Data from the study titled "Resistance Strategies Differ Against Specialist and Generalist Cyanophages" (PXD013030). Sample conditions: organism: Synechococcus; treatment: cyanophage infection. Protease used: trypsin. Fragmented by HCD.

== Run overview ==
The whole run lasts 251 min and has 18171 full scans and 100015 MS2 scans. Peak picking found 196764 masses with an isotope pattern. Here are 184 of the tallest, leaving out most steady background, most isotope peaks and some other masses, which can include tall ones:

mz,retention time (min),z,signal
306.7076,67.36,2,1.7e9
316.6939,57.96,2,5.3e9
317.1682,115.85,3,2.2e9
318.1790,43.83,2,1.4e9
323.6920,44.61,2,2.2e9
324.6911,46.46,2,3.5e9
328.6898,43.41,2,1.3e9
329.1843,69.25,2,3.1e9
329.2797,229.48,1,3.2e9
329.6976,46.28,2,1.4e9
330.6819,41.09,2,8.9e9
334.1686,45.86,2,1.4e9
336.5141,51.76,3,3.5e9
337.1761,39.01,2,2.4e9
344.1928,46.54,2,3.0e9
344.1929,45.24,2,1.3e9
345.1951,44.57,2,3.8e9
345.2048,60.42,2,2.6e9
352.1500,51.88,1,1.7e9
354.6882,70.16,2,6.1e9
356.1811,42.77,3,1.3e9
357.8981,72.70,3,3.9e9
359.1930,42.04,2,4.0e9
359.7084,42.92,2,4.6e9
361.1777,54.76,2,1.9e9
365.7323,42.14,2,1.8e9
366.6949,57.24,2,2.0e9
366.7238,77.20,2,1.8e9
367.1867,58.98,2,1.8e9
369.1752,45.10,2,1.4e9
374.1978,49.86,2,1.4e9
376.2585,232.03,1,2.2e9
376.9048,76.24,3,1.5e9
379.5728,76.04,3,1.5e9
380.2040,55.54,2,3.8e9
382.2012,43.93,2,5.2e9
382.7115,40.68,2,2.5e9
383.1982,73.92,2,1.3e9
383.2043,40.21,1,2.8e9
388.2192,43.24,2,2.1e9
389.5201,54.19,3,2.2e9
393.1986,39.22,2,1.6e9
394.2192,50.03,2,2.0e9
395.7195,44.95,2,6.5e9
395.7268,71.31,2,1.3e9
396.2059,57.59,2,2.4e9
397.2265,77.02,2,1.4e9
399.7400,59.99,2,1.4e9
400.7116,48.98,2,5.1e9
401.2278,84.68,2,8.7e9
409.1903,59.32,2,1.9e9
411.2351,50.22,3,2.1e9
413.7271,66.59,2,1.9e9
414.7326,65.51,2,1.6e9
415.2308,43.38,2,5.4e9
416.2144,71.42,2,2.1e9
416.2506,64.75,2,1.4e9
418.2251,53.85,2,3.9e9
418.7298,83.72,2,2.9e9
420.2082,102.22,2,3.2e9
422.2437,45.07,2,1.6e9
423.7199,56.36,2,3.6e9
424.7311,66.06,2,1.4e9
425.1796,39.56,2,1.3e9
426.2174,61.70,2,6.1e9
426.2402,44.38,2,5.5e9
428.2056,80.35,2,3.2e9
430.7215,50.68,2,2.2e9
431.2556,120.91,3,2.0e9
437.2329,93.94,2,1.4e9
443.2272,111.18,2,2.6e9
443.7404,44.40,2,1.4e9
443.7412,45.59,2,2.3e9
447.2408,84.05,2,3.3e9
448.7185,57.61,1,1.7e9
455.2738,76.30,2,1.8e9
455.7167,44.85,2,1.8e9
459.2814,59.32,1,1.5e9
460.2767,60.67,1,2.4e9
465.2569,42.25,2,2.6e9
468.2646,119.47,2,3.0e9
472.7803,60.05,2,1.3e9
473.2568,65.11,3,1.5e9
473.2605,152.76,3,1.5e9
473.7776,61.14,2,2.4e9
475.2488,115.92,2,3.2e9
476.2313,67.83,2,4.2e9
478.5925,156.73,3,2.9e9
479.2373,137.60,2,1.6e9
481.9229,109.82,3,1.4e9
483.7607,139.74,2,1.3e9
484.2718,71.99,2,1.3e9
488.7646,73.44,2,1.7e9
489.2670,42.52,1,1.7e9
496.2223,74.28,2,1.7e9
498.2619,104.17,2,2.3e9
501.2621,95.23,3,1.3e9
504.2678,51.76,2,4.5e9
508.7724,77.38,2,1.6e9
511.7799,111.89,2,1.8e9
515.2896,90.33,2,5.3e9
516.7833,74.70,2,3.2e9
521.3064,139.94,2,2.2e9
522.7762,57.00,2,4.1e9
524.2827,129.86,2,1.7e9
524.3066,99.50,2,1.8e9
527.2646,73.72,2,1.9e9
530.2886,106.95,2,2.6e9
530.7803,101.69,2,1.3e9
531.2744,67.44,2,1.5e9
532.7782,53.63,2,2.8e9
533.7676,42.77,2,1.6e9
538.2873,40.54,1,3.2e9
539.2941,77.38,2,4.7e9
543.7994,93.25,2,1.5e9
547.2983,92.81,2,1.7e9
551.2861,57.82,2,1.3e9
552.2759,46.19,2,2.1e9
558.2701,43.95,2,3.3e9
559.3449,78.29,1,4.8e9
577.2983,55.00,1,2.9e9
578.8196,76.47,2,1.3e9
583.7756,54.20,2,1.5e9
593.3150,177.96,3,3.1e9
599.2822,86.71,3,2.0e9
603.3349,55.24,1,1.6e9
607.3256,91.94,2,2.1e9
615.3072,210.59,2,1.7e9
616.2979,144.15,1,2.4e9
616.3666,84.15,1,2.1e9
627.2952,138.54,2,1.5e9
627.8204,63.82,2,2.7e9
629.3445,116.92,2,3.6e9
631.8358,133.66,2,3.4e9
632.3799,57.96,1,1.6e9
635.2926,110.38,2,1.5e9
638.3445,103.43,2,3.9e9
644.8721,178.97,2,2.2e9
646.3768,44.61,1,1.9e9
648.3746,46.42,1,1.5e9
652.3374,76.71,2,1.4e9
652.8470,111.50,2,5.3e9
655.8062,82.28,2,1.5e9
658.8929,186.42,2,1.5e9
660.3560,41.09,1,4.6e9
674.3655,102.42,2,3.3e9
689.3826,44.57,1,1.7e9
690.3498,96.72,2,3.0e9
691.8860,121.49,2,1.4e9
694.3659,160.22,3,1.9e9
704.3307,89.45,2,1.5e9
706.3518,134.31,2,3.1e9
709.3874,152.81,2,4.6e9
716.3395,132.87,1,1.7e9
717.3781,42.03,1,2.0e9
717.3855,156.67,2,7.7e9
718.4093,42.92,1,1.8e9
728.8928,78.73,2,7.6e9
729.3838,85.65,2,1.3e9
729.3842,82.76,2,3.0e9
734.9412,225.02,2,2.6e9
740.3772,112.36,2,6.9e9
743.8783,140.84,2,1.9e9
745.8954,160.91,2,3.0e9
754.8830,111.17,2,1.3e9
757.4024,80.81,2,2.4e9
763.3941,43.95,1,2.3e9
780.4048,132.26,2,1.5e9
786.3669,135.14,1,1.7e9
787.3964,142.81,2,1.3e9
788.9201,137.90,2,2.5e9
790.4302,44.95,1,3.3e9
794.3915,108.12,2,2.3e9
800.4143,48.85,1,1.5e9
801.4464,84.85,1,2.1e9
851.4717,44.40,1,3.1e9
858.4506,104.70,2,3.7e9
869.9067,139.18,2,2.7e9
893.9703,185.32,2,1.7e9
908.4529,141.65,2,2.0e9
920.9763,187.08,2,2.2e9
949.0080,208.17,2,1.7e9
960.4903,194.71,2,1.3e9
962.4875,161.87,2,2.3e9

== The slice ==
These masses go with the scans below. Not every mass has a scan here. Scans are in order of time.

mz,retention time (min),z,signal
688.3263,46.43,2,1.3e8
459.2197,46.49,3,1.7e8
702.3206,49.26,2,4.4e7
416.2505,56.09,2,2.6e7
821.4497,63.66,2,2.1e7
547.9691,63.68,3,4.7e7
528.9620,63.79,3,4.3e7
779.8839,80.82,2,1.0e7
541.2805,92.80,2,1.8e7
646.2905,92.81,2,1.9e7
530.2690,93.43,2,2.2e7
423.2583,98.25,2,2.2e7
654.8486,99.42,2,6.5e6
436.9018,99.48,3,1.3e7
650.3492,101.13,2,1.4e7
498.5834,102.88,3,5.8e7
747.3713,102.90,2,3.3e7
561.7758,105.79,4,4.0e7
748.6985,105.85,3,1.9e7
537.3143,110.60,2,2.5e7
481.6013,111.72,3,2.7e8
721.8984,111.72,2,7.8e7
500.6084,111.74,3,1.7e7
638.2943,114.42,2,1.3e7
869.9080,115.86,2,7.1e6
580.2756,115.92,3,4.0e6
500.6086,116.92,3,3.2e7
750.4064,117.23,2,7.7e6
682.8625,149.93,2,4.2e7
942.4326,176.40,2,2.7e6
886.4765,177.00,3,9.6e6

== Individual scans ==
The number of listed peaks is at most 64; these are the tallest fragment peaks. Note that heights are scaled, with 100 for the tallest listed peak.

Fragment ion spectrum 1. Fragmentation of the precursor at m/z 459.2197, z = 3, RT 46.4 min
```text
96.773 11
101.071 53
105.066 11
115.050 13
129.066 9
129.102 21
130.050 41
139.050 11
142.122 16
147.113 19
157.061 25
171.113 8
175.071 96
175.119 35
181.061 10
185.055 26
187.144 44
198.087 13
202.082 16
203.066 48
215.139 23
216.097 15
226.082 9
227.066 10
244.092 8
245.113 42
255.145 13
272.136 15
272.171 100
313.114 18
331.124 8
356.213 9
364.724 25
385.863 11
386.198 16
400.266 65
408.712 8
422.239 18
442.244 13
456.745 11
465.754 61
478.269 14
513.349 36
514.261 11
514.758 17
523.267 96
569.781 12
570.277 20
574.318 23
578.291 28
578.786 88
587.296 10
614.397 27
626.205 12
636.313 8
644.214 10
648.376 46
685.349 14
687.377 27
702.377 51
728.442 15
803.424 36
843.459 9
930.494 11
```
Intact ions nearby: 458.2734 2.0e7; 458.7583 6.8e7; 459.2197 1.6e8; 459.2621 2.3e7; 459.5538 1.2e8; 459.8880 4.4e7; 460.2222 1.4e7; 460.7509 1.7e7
Candidates, best first:
1) DSQDSDNTIKPR, 0.99
Labelled peaks:
m/z 101.071: Imm-Q
m/z 175.071: a2
m/z 175.119: y1
m/z 185.055: b2-H2O
m/z 187.144: int(TI-CO)
m/z 198.087: int(SQ-H2O)
m/z 203.066: b2
m/z 215.139: int(TI)
m/z 216.097: int(SQ)
m/z 244.092: int(QD)
m/z 255.145: y2-NH3
m/z 272.171: y2
m/z 313.114: b3-H2O
m/z 331.124: b3
m/z 356.213: y6-NH3 2+
m/z 364.724: y6 2+
m/z 400.266: y3
m/z 422.239: y7 2+
m/z 456.745: y8-H2O 2+
m/z 465.754: y8 2+
m/z 513.349: y4
m/z 514.261: y9-H2O 2+
m/z 514.758: y9-NH3 2+
m/z 523.267: y9 2+
m/z 578.291: y10-H2O 2+
m/z 578.786: y10-NH3 2+
m/z 587.296: y10 2+
m/z 614.397: y5
m/z 728.442: y6
m/z 843.459: y7
m/z 930.494: y8

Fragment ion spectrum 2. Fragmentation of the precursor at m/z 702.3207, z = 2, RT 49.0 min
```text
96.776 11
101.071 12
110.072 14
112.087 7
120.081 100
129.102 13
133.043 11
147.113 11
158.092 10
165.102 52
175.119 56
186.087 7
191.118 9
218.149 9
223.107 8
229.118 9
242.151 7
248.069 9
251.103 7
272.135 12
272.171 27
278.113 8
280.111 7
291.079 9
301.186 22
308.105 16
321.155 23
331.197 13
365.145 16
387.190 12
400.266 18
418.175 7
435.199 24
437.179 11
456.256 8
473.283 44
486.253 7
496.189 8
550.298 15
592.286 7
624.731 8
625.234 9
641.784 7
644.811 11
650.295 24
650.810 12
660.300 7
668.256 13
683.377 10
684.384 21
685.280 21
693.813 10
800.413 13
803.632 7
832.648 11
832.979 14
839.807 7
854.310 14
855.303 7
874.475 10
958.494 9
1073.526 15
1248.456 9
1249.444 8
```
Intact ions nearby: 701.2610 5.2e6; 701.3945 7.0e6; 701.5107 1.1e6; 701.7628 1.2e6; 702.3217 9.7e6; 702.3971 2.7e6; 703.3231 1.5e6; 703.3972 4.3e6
Compared with scan 1, the neutral mass is about 27.99 Da heavier. Shared peaks include scan 1's y1, y2 and y3. Moved by the same mass: that scan's y8 to 958.494.
Candidates, best first:
1) DSQDS(fo)DNTIKPR, 0.55
2) DSQDSDNT(fo)IKPR, 0.30
3) something else, 0.15
Labelled peaks for the leading candidate:
m/z 101.071: Imm-Q
m/z 112.087: Imm-R-NH3
m/z 158.092: y1-NH3
m/z 175.119: y1
m/z 272.171: y2
m/z 400.266: y3
m/z 592.286: y10-H2O 2+
m/z 644.811: y11 2+
m/z 693.813: prec-NH3 2+
m/z 958.494: y8
m/z 1073.526: y9

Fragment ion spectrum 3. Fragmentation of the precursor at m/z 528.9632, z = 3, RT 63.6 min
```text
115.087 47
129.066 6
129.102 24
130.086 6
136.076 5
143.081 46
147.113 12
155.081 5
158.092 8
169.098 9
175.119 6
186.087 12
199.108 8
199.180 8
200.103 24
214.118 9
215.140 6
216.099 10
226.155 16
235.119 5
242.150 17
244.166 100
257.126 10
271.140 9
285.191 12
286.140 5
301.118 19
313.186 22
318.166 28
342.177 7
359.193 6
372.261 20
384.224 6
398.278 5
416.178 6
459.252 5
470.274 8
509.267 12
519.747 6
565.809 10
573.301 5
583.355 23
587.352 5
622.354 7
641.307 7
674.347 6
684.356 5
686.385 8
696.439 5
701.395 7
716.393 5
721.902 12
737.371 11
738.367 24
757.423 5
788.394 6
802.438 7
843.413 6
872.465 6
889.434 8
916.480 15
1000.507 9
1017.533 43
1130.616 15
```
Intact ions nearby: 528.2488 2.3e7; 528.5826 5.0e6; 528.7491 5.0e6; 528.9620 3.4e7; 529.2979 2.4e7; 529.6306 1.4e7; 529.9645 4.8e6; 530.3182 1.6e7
Candidates, best first:
1) AAAGALITNTNSQPKK, 0.90
2) AAAGALITNTNSQKPK, 0.05
Labelled peaks for the leading candidate:
m/z 115.087: a2
m/z 129.102: y1-H2O
m/z 130.086: y1-NH3
m/z 143.081: b2
m/z 147.113: y1
m/z 200.103: int(AAG)
m/z 214.118: b3
m/z 242.150: y4-NH3 2+
m/z 271.140: b4
m/z 313.186: int(AGAL)
m/z 342.177: b5
m/z 372.261: y3
m/z 509.267: y9 2+
m/z 565.809: y10 2+
m/z 587.352: y5
m/z 622.354: y11 2+
m/z 686.385: y13 2+
m/z 701.395: y6
m/z 721.902: y14 2+
m/z 757.423: y15 2+
m/z 802.438: y7
m/z 916.480: y8
m/z 1000.507: y9-NH3
m/z 1017.533: y9
m/z 1130.616: y10

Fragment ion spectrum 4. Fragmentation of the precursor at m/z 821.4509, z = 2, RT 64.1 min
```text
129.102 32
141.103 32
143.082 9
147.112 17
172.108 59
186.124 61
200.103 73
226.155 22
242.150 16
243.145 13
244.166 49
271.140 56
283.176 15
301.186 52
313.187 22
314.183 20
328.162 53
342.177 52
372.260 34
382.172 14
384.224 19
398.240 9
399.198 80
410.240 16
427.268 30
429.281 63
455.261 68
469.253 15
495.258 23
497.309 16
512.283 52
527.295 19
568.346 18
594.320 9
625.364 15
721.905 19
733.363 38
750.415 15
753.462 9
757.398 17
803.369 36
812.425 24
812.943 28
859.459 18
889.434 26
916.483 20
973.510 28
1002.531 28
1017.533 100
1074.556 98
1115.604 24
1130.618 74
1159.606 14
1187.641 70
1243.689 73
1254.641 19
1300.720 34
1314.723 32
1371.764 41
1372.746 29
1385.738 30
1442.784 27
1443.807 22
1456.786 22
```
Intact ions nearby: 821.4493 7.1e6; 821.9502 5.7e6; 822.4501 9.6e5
Against scan 3, this peptide measures about 57.02 Da heavier. Shared peaks include that scan's y1, y3, y8, y9, y10 and y14 2+. Shifted by that mass: that scan's b2 to 200.103, b3 to 271.140, b4 to 328.162, b5 to 399.198.
Candidates, best first:
1) (cam)-AAAGALITNTNSQPKK, 0.60
2) (cam)-AAAGALITNTNSQKPK, 0.10
3) something else, 0.30
Labelled peaks for the leading candidate:
m/z 129.102: y1-H2O
m/z 147.112: y1
m/z 172.108: a2
m/z 200.103: b2
m/z 242.150: int(GAL)
m/z 243.145: a3
m/z 271.140: b3
m/z 313.187: int(AGAL)
m/z 328.162: b4
m/z 372.260: y3
m/z 399.198: b5
m/z 512.283: b6
m/z 625.364: b7
m/z 721.905: y14 2+
m/z 812.943: prec-NH3 2+
m/z 916.483: y8
m/z 1017.533: y9
m/z 1130.618: y10
m/z 1243.689: y11
m/z 1314.723: y12
m/z 1371.764: y13
m/z 1442.784: y14

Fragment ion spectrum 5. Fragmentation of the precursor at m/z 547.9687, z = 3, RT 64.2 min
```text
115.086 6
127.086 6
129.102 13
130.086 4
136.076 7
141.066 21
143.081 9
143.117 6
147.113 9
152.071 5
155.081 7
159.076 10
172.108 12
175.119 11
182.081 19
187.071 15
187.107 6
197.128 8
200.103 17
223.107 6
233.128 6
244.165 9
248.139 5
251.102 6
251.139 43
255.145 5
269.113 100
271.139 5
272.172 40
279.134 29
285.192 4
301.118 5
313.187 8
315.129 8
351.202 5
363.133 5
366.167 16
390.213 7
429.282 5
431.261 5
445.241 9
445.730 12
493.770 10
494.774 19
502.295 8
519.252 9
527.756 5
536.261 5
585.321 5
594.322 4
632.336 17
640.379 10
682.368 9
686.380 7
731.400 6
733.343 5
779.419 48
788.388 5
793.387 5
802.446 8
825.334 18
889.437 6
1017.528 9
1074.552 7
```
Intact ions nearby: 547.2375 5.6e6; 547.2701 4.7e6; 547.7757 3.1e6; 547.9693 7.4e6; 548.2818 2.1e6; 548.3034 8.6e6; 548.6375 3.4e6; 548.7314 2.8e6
Candidates, best first:
1) (cam)-AAAGALITNTNSQPKK, 0.25
2) AAAGALITNTNSQPK(cam)K, 0.05
3) something else, 0.70
Labelled peaks for the leading candidate:
m/z 129.102: y1-H2O
m/z 130.086: y1-NH3
m/z 147.113: y1
m/z 172.108: a2
m/z 200.103: b2
m/z 271.139: b3
m/z 351.202: y6 2+
m/z 686.380: y13 2+
m/z 802.446: y7
m/z 1017.528: y9

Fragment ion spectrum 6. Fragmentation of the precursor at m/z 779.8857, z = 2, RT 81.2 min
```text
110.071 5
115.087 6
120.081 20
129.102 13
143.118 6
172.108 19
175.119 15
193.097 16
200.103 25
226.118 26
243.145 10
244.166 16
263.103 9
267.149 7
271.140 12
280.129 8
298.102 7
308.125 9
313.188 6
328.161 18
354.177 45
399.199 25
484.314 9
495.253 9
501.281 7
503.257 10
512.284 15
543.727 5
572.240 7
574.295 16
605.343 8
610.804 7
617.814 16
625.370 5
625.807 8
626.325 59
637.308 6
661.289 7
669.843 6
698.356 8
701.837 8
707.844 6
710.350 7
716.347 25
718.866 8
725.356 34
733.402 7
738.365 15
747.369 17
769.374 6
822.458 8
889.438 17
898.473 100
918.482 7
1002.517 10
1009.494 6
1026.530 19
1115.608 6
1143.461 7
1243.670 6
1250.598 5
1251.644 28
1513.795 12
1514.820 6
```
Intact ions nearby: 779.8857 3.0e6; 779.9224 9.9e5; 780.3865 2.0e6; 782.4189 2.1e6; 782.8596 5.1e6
Candidates, best first:
1) (cam)-YSPQQPQVAGAAER, 0.65
2) something else, 0.35
Labelled peaks:
m/z 175.119: y1
m/z 193.097: a1
m/z 200.103: int(AGA)
m/z 271.140: int(AGAA)
m/z 280.129: a2
m/z 308.125: b2
m/z 354.177: int(PQQ)
m/z 503.257: y5
m/z 574.295: y6
m/z 617.814: y12-NH3 2+
m/z 626.325: y12 2+
m/z 661.289: b5
m/z 669.843: y13 2+
m/z 898.473: y9
m/z 1026.530: y10
m/z 1251.644: y12

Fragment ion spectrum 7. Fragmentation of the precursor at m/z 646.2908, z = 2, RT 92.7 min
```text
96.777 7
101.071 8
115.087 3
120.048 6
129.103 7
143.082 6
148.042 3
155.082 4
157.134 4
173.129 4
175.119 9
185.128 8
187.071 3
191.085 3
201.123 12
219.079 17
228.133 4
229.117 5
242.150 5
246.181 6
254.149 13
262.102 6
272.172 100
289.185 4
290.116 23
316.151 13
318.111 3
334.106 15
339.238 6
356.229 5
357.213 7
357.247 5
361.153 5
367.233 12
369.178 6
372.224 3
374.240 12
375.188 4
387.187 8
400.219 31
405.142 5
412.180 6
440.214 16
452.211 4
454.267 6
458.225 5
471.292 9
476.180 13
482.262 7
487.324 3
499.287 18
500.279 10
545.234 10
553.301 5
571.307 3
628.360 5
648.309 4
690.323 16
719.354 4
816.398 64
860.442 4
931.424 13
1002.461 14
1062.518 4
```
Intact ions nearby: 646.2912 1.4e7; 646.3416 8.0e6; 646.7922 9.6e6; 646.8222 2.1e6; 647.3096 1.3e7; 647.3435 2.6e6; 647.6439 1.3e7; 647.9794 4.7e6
Candidates, best first:
1) AAM(ox)ADPANFDPR, 0.99
Labelled peaks:
m/z 115.087: a2
m/z 143.082: b2
m/z 175.119: y1
m/z 272.172: y2
m/z 290.116: b3
m/z 334.106: int(M(ox)AD)
m/z 361.153: b4
m/z 405.142: int(AM(ox)AD)
m/z 412.180: b5-CH4SO
m/z 476.180: b5
m/z 545.234: int(PANFD)
m/z 648.309: y5
m/z 816.398: y7
m/z 931.424: y8
m/z 1002.461: y9

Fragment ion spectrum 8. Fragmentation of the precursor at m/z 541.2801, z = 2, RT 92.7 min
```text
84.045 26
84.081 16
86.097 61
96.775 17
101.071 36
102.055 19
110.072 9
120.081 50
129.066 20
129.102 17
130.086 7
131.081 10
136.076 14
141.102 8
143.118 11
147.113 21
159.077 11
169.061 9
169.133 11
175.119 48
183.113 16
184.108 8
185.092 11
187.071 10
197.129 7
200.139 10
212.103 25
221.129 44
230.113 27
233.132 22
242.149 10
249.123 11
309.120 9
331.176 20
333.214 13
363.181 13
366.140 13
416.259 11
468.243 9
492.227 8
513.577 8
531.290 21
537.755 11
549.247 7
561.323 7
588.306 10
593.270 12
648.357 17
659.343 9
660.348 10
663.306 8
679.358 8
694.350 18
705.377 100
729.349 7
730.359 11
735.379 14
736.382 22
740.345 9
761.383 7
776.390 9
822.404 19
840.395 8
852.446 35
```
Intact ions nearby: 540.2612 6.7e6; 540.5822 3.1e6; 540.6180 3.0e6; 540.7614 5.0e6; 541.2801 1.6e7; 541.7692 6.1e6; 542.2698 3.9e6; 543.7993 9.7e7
Candidates, best first:
1) GATFGSVESVK, 0.99
Labelled peaks:
m/z 84.045: Imm-E-H2O
m/z 84.081: Imm-K-NH3
m/z 101.071: a2
m/z 102.055: Imm-E
m/z 120.081: Imm-F
m/z 129.066: b2
m/z 129.102: y1-H2O
m/z 130.086: y1-NH3
m/z 147.113: y1
m/z 212.103: b3-H2O
m/z 230.113: b3
m/z 333.214: y3
m/z 468.243: y9-H2O 2+
m/z 561.323: y5
m/z 648.357: y6
m/z 705.377: y7
m/z 852.446: y8

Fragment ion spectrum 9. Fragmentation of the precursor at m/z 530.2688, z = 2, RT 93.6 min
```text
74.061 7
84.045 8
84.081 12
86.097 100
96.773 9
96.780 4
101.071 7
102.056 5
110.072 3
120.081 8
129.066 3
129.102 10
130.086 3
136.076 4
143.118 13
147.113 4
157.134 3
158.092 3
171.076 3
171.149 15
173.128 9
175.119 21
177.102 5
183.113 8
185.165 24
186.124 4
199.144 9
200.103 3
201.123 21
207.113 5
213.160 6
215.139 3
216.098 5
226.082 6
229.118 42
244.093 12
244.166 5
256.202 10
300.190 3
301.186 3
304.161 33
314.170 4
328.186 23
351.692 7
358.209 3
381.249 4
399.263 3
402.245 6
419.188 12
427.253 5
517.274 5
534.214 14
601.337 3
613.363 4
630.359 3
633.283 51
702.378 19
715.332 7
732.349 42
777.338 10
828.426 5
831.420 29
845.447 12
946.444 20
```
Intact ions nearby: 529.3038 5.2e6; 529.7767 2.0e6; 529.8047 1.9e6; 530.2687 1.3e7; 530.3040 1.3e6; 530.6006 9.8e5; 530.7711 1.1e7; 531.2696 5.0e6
Candidates, best first:
1) IDVVVDDER, 0.99
Labelled peaks:
m/z 84.045: Imm-E-H2O
m/z 86.097: Imm-L/I
m/z 102.056: Imm-E
m/z 158.092: y1-NH3
m/z 171.149: int(VV-CO)
m/z 175.119: y1
m/z 199.144: int(VV)
m/z 201.123: a2
m/z 229.118: b2
m/z 300.190: a3
m/z 304.161: y2
m/z 314.170: int(DVV)
m/z 328.186: b3
m/z 399.263: a4
m/z 419.188: y3
m/z 427.253: b4
m/z 534.214: y4
m/z 633.283: y5
m/z 732.349: y6
m/z 831.420: y7
m/z 946.444: y8

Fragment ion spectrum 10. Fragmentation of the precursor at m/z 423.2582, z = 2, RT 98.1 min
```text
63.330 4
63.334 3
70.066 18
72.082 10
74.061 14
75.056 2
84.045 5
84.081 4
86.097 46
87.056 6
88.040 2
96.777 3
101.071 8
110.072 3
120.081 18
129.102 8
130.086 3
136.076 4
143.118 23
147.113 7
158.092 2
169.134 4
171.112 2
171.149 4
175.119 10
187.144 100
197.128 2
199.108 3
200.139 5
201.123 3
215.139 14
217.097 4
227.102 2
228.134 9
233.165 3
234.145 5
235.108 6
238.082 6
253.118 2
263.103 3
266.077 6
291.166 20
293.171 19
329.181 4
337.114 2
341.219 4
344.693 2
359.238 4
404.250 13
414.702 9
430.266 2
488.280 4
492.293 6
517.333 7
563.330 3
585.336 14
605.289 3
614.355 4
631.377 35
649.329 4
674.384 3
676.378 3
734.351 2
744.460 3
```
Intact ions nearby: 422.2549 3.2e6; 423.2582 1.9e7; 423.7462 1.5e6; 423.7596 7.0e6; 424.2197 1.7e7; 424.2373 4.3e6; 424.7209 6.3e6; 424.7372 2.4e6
Candidates, best first:
1) TLNLIGSK, 0.99
Labelled peaks:
m/z 74.061: a1
m/z 84.081: Imm-K-NH3
m/z 86.097: Imm-L/I
m/z 87.056: Imm-N
m/z 129.102: y1-H2O
m/z 130.086: y1-NH3
m/z 143.118: int(IG-CO)
m/z 147.113: y1
m/z 171.112: int(IG)
m/z 187.144: a2
m/z 197.128: b2-H2O
m/z 200.139: int(LN-CO)
m/z 215.139: b2
m/z 228.134: int(LN)
m/z 234.145: y2
m/z 291.166: y3
m/z 329.181: b3
m/z 341.219: int(LNL)
m/z 404.250: y4
m/z 517.333: y5
m/z 614.355: y6-NH3
m/z 631.377: y6
m/z 744.460: y7

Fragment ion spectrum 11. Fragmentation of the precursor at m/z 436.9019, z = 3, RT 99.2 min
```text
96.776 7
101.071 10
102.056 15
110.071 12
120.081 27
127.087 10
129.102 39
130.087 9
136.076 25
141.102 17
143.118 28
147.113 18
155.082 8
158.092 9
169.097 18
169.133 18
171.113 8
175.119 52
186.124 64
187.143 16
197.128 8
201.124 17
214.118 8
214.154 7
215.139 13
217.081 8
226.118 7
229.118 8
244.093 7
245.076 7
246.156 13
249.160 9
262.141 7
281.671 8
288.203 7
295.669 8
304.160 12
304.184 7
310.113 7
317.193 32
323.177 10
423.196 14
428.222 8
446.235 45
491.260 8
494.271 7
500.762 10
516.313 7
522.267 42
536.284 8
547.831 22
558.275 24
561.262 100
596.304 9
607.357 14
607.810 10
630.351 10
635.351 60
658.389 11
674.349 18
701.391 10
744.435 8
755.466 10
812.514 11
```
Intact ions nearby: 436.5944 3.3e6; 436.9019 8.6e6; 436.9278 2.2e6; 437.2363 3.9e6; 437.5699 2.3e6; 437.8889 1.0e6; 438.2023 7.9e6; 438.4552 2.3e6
Candidates, best first:
1) LGHDVLIDEAAR, 0.99
Labelled peaks:
m/z 102.056: Imm-E
m/z 110.071: Imm-H
m/z 143.118: a2
m/z 158.092: y1-NH3
m/z 171.113: b2
m/z 175.119: y1
m/z 201.124: int(ID-CO)
m/z 217.081: int(DE-CO)
m/z 229.118: int(ID)
m/z 245.076: int(DE)
m/z 246.156: y2
m/z 310.113: int(GHD)
m/z 317.193: y3
m/z 423.196: b4
m/z 428.222: y4-H2O
m/z 446.235: y4
m/z 494.271: a5
m/z 522.267: b5
m/z 561.262: y5
m/z 607.357: a6
m/z 635.351: b6
m/z 674.349: y6

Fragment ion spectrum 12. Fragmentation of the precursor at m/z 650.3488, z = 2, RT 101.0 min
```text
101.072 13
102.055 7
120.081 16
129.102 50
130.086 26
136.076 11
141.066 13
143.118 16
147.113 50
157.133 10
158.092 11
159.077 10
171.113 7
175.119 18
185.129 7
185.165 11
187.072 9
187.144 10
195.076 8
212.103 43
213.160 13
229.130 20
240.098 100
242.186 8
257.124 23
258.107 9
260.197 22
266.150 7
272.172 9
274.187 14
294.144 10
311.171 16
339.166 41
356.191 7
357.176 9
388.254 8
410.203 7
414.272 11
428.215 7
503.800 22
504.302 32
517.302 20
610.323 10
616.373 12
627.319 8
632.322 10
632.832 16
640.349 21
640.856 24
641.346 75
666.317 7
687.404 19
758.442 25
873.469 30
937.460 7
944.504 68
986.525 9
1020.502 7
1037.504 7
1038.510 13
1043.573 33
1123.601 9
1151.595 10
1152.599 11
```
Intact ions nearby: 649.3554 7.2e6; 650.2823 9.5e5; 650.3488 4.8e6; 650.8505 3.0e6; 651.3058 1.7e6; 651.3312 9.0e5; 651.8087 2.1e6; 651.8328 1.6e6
Candidates, best first:
1) (cam)-QAVADAAVEQIK, 0.35
2) something else, 0.65
Labelled peaks:
m/z 101.072: Imm-Q
m/z 102.055: Imm-E
m/z 129.102: y1-H2O
m/z 130.086: y1-NH3
m/z 143.118: int(AV-CO)
m/z 147.113: y1
m/z 158.092: a1
m/z 159.077: int(AD-CO)
m/z 171.113: int(AV)
m/z 187.072: int(AD)
m/z 229.130: a2
m/z 240.098: b2-NH3
m/z 242.186: y2-H2O
m/z 257.124: b2
m/z 258.107: int(EQ)
m/z 260.197: y2
m/z 339.166: b3-NH3
m/z 356.191: b3
m/z 357.176: int(VEQ)
m/z 388.254: y3
m/z 410.203: b4-NH3
m/z 428.215: int(AVEQ)
m/z 517.302: y4
m/z 616.373: y5
m/z 641.346: prec-H2O 2+
m/z 666.317: b7-H2O
m/z 687.404: y6
m/z 758.442: y7
m/z 873.469: y8
m/z 944.504: y9
m/z 1043.573: y10

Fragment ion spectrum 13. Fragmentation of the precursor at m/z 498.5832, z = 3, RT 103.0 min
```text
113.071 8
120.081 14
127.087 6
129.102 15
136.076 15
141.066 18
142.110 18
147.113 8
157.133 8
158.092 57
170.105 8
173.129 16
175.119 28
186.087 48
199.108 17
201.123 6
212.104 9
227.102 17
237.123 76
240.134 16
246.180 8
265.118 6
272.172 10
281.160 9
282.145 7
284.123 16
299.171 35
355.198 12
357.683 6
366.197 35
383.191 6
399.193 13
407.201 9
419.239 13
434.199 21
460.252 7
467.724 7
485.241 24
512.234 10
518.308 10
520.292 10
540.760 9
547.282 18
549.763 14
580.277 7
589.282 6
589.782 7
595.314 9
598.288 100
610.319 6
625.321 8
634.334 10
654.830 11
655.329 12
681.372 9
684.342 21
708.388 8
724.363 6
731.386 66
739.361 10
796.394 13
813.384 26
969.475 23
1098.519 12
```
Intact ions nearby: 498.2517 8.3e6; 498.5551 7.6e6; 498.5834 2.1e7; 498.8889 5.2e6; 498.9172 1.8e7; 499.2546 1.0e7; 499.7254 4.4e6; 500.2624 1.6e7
Candidates, best first:
1) NALPEGVEHLSGDR, 0.99
Labelled peaks:
m/z 158.092: a2
m/z 173.129: int(LS-CO)
m/z 175.119: y1
m/z 186.087: b2
m/z 199.108: int(PE-CO)
m/z 201.123: int(LS)
m/z 227.102: int(PE)
m/z 281.160: b3-H2O
m/z 282.145: b3-NH3
m/z 284.123: int(PEG)
m/z 299.171: b3
m/z 383.191: int(PEGV)
m/z 399.193: y11 3+
m/z 434.199: y4
m/z 485.241: y9 2+
m/z 512.234: int(PEGVE)
m/z 540.760: y10-H2O 2+
m/z 547.282: y5
m/z 549.763: y10 2+
m/z 589.282: y11-H2O 2+
m/z 589.782: y11-H2O 2+ isotope
m/z 598.288: y11 2+
m/z 654.830: y12 2+
m/z 655.329: y12 2+ isotope
m/z 684.342: y6
m/z 813.384: y7
m/z 969.475: y9
m/z 1098.519: y10

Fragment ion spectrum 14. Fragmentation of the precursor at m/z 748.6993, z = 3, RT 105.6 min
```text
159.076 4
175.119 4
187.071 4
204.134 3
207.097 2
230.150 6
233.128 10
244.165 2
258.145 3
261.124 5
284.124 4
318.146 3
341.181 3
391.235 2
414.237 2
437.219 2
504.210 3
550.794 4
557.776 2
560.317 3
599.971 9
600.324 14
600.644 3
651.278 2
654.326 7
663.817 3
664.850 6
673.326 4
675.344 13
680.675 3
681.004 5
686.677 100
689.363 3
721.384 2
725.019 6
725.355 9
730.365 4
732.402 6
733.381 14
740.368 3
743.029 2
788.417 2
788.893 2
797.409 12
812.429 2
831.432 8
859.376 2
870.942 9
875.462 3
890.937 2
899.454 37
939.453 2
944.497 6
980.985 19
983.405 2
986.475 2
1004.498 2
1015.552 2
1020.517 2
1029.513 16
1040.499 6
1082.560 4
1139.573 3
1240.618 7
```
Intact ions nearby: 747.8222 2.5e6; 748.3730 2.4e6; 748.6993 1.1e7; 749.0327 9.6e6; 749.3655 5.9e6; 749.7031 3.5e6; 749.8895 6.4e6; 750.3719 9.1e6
Candidates, best first:
1) ADPYGFQHEVRPDNSSVVAR, 0.99
Labelled peaks:
m/z 159.076: a2
m/z 175.119: y1
m/z 187.071: b2
m/z 233.128: int(PY-CO)
m/z 261.124: int(PY)
m/z 284.124: b3
m/z 318.146: int(PYG)
m/z 504.210: b5
m/z 550.794: y10 2+
m/z 600.324: y11 2+
m/z 651.278: b6
m/z 654.326: y17 3+
m/z 664.850: y12 2+
m/z 686.677: y18 3+
m/z 725.019: y19 3+
m/z 725.355: y19 3+ isotope
m/z 732.402: y7
m/z 733.381: y13 2+
m/z 743.029: prec-NH3 3+
m/z 788.893: y14-NH3 2+
m/z 797.409: y14 2+
m/z 870.942: y15 2+
m/z 890.937: y16-NH3 2+
m/z 899.454: y16 2+
m/z 980.985: y17 2+
m/z 1029.513: y18 2+

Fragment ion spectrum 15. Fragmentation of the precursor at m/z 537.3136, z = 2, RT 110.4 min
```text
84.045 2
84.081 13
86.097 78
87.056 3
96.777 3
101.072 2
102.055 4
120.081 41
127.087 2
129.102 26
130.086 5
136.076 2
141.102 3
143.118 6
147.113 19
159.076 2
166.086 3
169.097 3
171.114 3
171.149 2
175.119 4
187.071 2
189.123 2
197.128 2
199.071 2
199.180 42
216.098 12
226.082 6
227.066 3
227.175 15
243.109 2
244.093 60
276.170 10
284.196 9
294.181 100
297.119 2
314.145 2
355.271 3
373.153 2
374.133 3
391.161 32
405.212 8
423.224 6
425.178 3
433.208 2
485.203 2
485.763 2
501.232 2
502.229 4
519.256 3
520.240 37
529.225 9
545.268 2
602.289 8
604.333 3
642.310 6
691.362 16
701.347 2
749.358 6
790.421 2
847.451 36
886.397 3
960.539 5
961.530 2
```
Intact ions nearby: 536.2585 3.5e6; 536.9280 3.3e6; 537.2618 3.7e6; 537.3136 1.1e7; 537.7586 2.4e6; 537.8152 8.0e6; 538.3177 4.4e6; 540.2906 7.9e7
Candidates, best first:
1) LLGVSSEQLK, 0.99
Labelled peaks:
m/z 84.045: Imm-E-H2O
m/z 84.081: Imm-K-NH3
m/z 86.097: Imm-L/I
m/z 101.072: Imm-Q
m/z 102.055: Imm-E
m/z 129.102: y1-H2O
m/z 130.086: y1-NH3
m/z 147.113: y1
m/z 199.180: a2
m/z 227.175: b2
m/z 284.196: b3
m/z 604.333: y5
m/z 691.362: y6
m/z 847.451: y8
m/z 960.539: y9

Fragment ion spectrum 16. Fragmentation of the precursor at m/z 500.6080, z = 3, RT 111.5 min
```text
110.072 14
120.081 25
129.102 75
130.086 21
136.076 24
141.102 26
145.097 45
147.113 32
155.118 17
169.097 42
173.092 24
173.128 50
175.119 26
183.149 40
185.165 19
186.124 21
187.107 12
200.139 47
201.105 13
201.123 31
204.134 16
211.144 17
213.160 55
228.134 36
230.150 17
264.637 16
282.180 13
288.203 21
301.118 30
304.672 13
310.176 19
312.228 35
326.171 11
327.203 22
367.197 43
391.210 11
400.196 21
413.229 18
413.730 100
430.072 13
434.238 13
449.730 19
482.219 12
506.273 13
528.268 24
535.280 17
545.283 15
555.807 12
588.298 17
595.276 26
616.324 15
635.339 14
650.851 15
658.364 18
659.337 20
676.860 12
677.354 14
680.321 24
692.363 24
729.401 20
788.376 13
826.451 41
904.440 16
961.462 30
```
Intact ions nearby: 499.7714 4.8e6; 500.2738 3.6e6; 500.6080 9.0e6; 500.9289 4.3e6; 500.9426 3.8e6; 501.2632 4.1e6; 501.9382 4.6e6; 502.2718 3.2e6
Candidates, best first:
1) LSPIKPGDPID(cam)YK, 0.35
2) LSPIKPGDPIDYK(cam), 0.20
3) LSPIK(cam)PGDPIDYK, 0.05
4) LSPIKPGD(cam)PIDYK, 0.05
5) something else, 0.35
Labelled peaks for the leading candidate:
m/z 129.102: y1-H2O
m/z 130.086: y1-NH3
m/z 136.076: Imm-Y
m/z 147.113: y1
m/z 173.128: a2
m/z 201.123: b2
m/z 310.176: y2
m/z 482.219: y3
m/z 545.283: y9 2+
m/z 677.354: b12 2+
m/z 692.363: y5
m/z 961.462: y8

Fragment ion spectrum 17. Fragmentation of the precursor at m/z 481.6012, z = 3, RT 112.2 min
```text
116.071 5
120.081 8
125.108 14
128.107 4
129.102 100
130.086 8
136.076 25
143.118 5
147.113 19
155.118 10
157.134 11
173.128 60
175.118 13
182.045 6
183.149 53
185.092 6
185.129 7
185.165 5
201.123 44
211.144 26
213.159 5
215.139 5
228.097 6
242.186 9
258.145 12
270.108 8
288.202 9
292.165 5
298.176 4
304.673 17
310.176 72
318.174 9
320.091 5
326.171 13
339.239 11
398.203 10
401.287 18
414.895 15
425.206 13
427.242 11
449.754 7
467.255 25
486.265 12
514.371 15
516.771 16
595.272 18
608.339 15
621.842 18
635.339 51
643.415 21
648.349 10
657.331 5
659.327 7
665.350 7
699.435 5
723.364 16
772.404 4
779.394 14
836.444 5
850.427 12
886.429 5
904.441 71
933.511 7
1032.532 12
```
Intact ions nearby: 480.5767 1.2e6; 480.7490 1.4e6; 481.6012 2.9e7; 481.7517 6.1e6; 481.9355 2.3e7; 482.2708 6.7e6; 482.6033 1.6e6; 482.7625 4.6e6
Candidates, best first:
1) LSPIKPGDPIDYK, 0.99
Labelled peaks:
m/z 129.102: y1-H2O
m/z 130.086: y1-NH3
m/z 136.076: Imm-Y
m/z 147.113: y1
m/z 173.128: a2
m/z 183.149: int(PI-CO)
m/z 185.092: int(SP)
m/z 201.123: b2
m/z 211.144: int(PI)
m/z 242.186: int(IK)
m/z 270.108: int(PGD)
m/z 292.165: y2-H2O
m/z 298.176: b3
m/z 310.176: y2
m/z 318.174: y5 2+
m/z 326.171: int(DPI)
m/z 339.239: int(PIK)
m/z 398.203: int(KPGD)
m/z 414.895: y11 3+
m/z 425.206: y3
m/z 516.771: y9 2+
m/z 595.272: int(PGDPID)
m/z 608.339: int(PIKPGD)
m/z 621.842: y11 2+
m/z 635.339: y5
m/z 665.350: y12 2+
m/z 886.429: y8-H2O
m/z 904.441: y8
m/z 1032.532: y9

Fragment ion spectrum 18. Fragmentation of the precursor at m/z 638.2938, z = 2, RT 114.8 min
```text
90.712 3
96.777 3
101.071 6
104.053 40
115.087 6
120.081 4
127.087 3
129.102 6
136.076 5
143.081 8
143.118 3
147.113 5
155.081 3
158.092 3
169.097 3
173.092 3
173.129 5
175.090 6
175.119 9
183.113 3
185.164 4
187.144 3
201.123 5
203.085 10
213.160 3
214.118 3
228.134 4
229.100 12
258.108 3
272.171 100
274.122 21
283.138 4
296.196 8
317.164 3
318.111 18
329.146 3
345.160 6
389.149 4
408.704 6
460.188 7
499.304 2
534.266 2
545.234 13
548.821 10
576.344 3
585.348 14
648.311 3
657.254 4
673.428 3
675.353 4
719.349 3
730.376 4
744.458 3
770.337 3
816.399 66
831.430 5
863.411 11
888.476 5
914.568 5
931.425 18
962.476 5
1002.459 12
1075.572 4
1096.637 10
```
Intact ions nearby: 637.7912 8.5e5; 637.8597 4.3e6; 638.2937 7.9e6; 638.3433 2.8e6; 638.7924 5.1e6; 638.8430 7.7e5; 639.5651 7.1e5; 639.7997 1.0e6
Relative to scan 7, this peptide measures about 15.99 Da lighter. The peaks in common include scan 7's b2, y1, y2, y5, y7, y8 and y9. Shifted by that mass: scan 7's b3 to 274.122, b4 to 345.160, b5 to 460.188.
Candidates, best first:
1) AAMADPANFDPR, 0.99
Labelled peaks:
m/z 104.053: Imm-M
m/z 115.087: a2
m/z 120.081: Imm-F
m/z 143.081: b2
m/z 158.092: y1-NH3
m/z 169.097: int(PA)
m/z 175.090: int(AM-CO)
m/z 175.119: y1
m/z 203.085: int(AM)
m/z 272.171: y2
m/z 274.122: b3
m/z 283.138: int(PAN)
m/z 317.164: a4
m/z 318.111: int(MAD)
m/z 345.160: b4
m/z 389.149: int(AMAD)
m/z 408.704: y7 2+
m/z 460.188: b5
m/z 534.266: y4
m/z 545.234: int(PANFD)
m/z 648.311: y5
m/z 719.349: y6
m/z 816.399: y7
m/z 931.425: y8
m/z 1002.459: y9

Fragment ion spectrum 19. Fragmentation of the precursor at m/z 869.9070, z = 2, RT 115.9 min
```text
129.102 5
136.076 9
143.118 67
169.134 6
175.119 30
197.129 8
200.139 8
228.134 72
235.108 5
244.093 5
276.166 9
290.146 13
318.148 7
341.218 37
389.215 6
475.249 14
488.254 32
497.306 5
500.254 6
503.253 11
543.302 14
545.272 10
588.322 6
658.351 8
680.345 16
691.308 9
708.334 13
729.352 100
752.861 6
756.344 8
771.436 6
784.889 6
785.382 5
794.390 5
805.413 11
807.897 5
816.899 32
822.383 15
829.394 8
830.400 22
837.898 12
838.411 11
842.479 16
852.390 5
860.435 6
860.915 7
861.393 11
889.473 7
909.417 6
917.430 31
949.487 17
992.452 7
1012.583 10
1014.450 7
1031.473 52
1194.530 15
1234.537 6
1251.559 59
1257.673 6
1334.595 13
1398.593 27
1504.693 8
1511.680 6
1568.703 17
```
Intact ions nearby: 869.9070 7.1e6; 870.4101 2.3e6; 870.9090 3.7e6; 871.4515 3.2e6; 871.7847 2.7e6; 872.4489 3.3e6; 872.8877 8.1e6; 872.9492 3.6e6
Candidates, best first:
1) (cam)-IGLM(ox)GYNSTPENVDR, 0.90
Labelled peaks:
m/z 136.076: Imm-Y
m/z 143.118: a1
m/z 175.119: y1
m/z 200.139: a2
m/z 228.134: b2
m/z 244.093: int(EN)
m/z 290.146: y2
m/z 318.148: int(GLM(ox))
m/z 341.218: b3
m/z 389.215: y3
m/z 488.254: b4
m/z 503.253: y4
m/z 545.272: b5
m/z 680.345: a6
m/z 708.334: b6
m/z 729.352: y6
m/z 756.344: y13 2+
m/z 794.390: a7
m/z 822.383: b7
m/z 830.400: y7
m/z 861.393: prec-NH3 2+
m/z 909.417: b8
m/z 917.430: y8
m/z 992.452: b9-H2O
m/z 1014.450: y9-NH3
m/z 1031.473: y9
m/z 1194.530: y10
m/z 1234.537: y11-NH3
m/z 1251.559: y11
m/z 1334.595: y12-CH4SO
m/z 1398.593: y12
m/z 1504.693: y14-CH4SO
m/z 1511.680: y13
m/z 1568.703: y14

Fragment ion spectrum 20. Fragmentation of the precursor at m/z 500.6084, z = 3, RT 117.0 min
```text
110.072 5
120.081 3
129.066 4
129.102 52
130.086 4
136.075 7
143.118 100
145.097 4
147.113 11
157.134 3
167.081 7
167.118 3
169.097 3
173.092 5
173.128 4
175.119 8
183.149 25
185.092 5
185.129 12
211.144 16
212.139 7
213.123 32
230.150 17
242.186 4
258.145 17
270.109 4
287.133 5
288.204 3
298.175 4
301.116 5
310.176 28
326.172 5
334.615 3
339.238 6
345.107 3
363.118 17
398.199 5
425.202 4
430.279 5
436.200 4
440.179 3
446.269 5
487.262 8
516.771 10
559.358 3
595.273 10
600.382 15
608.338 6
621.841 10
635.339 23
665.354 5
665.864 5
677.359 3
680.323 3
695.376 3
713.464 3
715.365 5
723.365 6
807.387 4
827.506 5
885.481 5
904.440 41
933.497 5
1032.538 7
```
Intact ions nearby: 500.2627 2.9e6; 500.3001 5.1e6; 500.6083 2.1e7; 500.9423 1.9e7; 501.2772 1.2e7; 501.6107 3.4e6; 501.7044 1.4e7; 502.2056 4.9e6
Against scan 17, this peptide measures about 57.02 Da heavier. The peaks in common include that scan's y2, y3, y5, y8, y9, y9 2+, y11 2+ and y12 2+. Moved by the same mass: scan 17's b2 to 258.145.
Candidates, best first:
1) (cam)-LSPIKPGDPIDYK, 0.85
2) something else, 0.15
Labelled peaks:
m/z 129.102: y1-H2O
m/z 130.086: y1-NH3
m/z 136.075: Imm-Y
m/z 143.118: a1
m/z 147.113: y1
m/z 167.081: int(SP-H2O)
m/z 183.149: int(PI-CO)
m/z 185.092: int(SP)
m/z 211.144: int(PI)
m/z 230.150: a2
m/z 242.186: int(IK)
m/z 258.145: b2
m/z 270.109: int(PGD)
m/z 298.175: int(SPI)
m/z 310.176: y2
m/z 326.172: int(DPI)
m/z 339.238: int(PIK)
m/z 425.202: y3
m/z 516.771: y9 2+
m/z 595.273: int(PGDPID)
m/z 608.338: int(PIKPGD)
m/z 621.841: y11 2+
m/z 635.339: y5
m/z 665.354: y12 2+
m/z 677.359: b12 2+
m/z 807.387: y7
m/z 904.440: y8
m/z 1032.538: y9

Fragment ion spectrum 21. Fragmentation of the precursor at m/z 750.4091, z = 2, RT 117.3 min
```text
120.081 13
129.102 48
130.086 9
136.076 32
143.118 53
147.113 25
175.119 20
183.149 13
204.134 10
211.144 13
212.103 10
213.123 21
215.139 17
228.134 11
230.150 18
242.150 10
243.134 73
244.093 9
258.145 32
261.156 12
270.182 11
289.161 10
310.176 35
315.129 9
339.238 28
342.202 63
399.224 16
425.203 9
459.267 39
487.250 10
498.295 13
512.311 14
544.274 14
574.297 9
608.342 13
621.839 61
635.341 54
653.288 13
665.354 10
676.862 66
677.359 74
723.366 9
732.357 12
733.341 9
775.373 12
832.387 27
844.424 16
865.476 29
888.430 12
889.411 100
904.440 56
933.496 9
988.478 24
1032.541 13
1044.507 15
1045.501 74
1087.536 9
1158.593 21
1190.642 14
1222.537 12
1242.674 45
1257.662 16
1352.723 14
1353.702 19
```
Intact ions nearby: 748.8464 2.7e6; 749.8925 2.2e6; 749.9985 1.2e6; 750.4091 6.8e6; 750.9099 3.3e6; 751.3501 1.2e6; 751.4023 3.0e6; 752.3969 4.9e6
Same neutral mass as scan 20, at another charge and at about the same time. Shared peaks include scan 20's y1, y2, y3, y5, y8, y9, y11 2+ and y12 2+.
Candidates, best first:
1) (cam)-LSPIKPGDPIDYK, 0.80
2) something else, 0.20
Labelled peaks:
m/z 129.102: y1-H2O
m/z 130.086: y1-NH3
m/z 136.076: Imm-Y
m/z 143.118: a1
m/z 147.113: y1
m/z 230.150: a2
m/z 258.145: b2
m/z 310.176: y2
m/z 339.238: int(PIK)
m/z 425.203: y3
m/z 608.342: int(PIKPGD)
m/z 621.839: y11 2+
m/z 635.341: y5
m/z 665.354: y12 2+
m/z 677.359: b12 2+
m/z 732.357: y6-H2O
m/z 733.341: y6-NH3
m/z 865.476: b8
m/z 904.440: y8
m/z 1032.541: y9
m/z 1190.642: b11
m/z 1242.674: y11
m/z 1353.702: b12

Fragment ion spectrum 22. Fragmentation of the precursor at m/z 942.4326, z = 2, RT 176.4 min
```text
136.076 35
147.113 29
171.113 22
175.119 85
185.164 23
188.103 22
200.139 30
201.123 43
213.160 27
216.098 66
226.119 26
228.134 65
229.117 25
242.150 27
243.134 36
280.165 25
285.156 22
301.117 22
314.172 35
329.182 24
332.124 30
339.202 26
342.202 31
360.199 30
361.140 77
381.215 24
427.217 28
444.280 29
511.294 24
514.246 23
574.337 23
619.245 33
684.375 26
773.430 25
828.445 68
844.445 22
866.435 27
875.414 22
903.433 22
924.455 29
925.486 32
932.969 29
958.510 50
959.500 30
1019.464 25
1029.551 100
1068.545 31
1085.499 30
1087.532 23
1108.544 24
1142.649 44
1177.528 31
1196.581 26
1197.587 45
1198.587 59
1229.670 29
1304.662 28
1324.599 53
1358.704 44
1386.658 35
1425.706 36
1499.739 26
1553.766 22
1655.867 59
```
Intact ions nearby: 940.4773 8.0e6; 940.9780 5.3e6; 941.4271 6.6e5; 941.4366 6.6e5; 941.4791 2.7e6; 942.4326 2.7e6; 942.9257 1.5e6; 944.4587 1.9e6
Candidates, best first: no peptide assigned

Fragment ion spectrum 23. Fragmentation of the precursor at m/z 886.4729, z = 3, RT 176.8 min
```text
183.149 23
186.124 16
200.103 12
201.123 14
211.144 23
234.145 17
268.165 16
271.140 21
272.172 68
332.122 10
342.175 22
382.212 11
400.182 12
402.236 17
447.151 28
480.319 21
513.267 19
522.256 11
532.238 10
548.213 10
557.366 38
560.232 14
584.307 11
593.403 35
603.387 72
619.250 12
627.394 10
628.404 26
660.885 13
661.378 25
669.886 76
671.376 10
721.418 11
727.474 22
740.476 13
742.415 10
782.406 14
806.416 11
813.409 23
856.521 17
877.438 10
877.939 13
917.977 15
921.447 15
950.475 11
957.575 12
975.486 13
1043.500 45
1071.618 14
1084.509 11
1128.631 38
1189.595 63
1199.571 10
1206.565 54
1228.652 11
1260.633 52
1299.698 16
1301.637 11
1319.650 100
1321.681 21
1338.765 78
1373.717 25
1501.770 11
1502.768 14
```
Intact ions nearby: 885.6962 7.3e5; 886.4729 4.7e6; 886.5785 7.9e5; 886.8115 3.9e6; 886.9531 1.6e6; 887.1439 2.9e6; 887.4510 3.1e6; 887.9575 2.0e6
Candidates, best first:
1) KSLGGEVAGEDYLPLGNTEVAPIISK, 0.99
Labelled peaks:
m/z 183.149: int(LP-CO)
m/z 201.123: int(SL)
m/z 211.144: int(LP)
m/z 234.145: y2
m/z 268.165: int(PLG)
m/z 382.212: int(PLGN)
m/z 522.256: b11 2+
m/z 557.366: y5
m/z 628.404: y6
m/z 660.885: y13-H2O 2+
m/z 661.378: y13-NH3 2+
m/z 669.886: y13 2+
m/z 671.376: b7
m/z 727.474: y7
m/z 742.415: b8
m/z 782.406: b9-NH3
m/z 856.521: y8
m/z 957.575: y9
m/z 1043.500: b11
m/z 1071.618: y10
m/z 1128.631: y11
m/z 1206.565: b12
m/z 1301.637: b13-H2O
m/z 1319.650: b13
m/z 1338.765: y13

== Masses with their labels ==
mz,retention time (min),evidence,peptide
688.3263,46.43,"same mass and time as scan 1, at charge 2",DSQDSDNTIKPR
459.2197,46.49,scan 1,DSQDSDNTIKPR
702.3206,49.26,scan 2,DSQDS(fo)DNTIKPR (site uncertain)
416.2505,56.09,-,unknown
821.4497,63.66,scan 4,(cam)-AAAGALITNTNSQPKK (uncertain)
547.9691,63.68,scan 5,(cam)-AAAGALITNTNSQPKK (only a guess)
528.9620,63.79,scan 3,AAAGALITNTNSQPKK
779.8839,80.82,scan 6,(cam)-YSPQQPQVAGAAER (uncertain)
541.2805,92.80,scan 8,GATFGSVESVK
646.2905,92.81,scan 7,AAM(ox)ADPANFDPR
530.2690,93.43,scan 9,IDVVVDDER
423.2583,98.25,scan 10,TLNLIGSK
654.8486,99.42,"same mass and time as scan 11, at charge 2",LGHDVLIDEAAR
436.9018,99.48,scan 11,LGHDVLIDEAAR
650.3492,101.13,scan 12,(cam)-QAVADAAVEQIK (only a guess)
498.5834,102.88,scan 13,NALPEGVEHLSGDR
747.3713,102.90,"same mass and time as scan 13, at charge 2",NALPEGVEHLSGDR
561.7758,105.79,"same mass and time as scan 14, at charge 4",ADPYGFQHEVRPDNSSVVAR
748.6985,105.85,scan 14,ADPYGFQHEVRPDNSSVVAR
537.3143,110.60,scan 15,LLGVSSEQLK
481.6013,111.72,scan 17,LSPIKPGDPIDYK
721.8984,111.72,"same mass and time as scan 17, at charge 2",LSPIKPGDPIDYK
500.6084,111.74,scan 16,LSPIKPGDPID(cam)YK (only a guess)
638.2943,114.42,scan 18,AAMADPANFDPR
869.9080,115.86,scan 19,(cam)-IGLM(ox)GYNSTPENVDR
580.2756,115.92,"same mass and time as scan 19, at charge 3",(cam)-IGLM(ox)GYNSTPENVDR
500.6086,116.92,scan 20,(cam)-LSPIKPGDPIDYK
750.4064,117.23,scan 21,(cam)-LSPIKPGDPIDYK (uncertain)
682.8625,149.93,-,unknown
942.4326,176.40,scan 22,unknown
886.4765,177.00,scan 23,KSLGGEVAGEDYLPLGNTEVAPIISK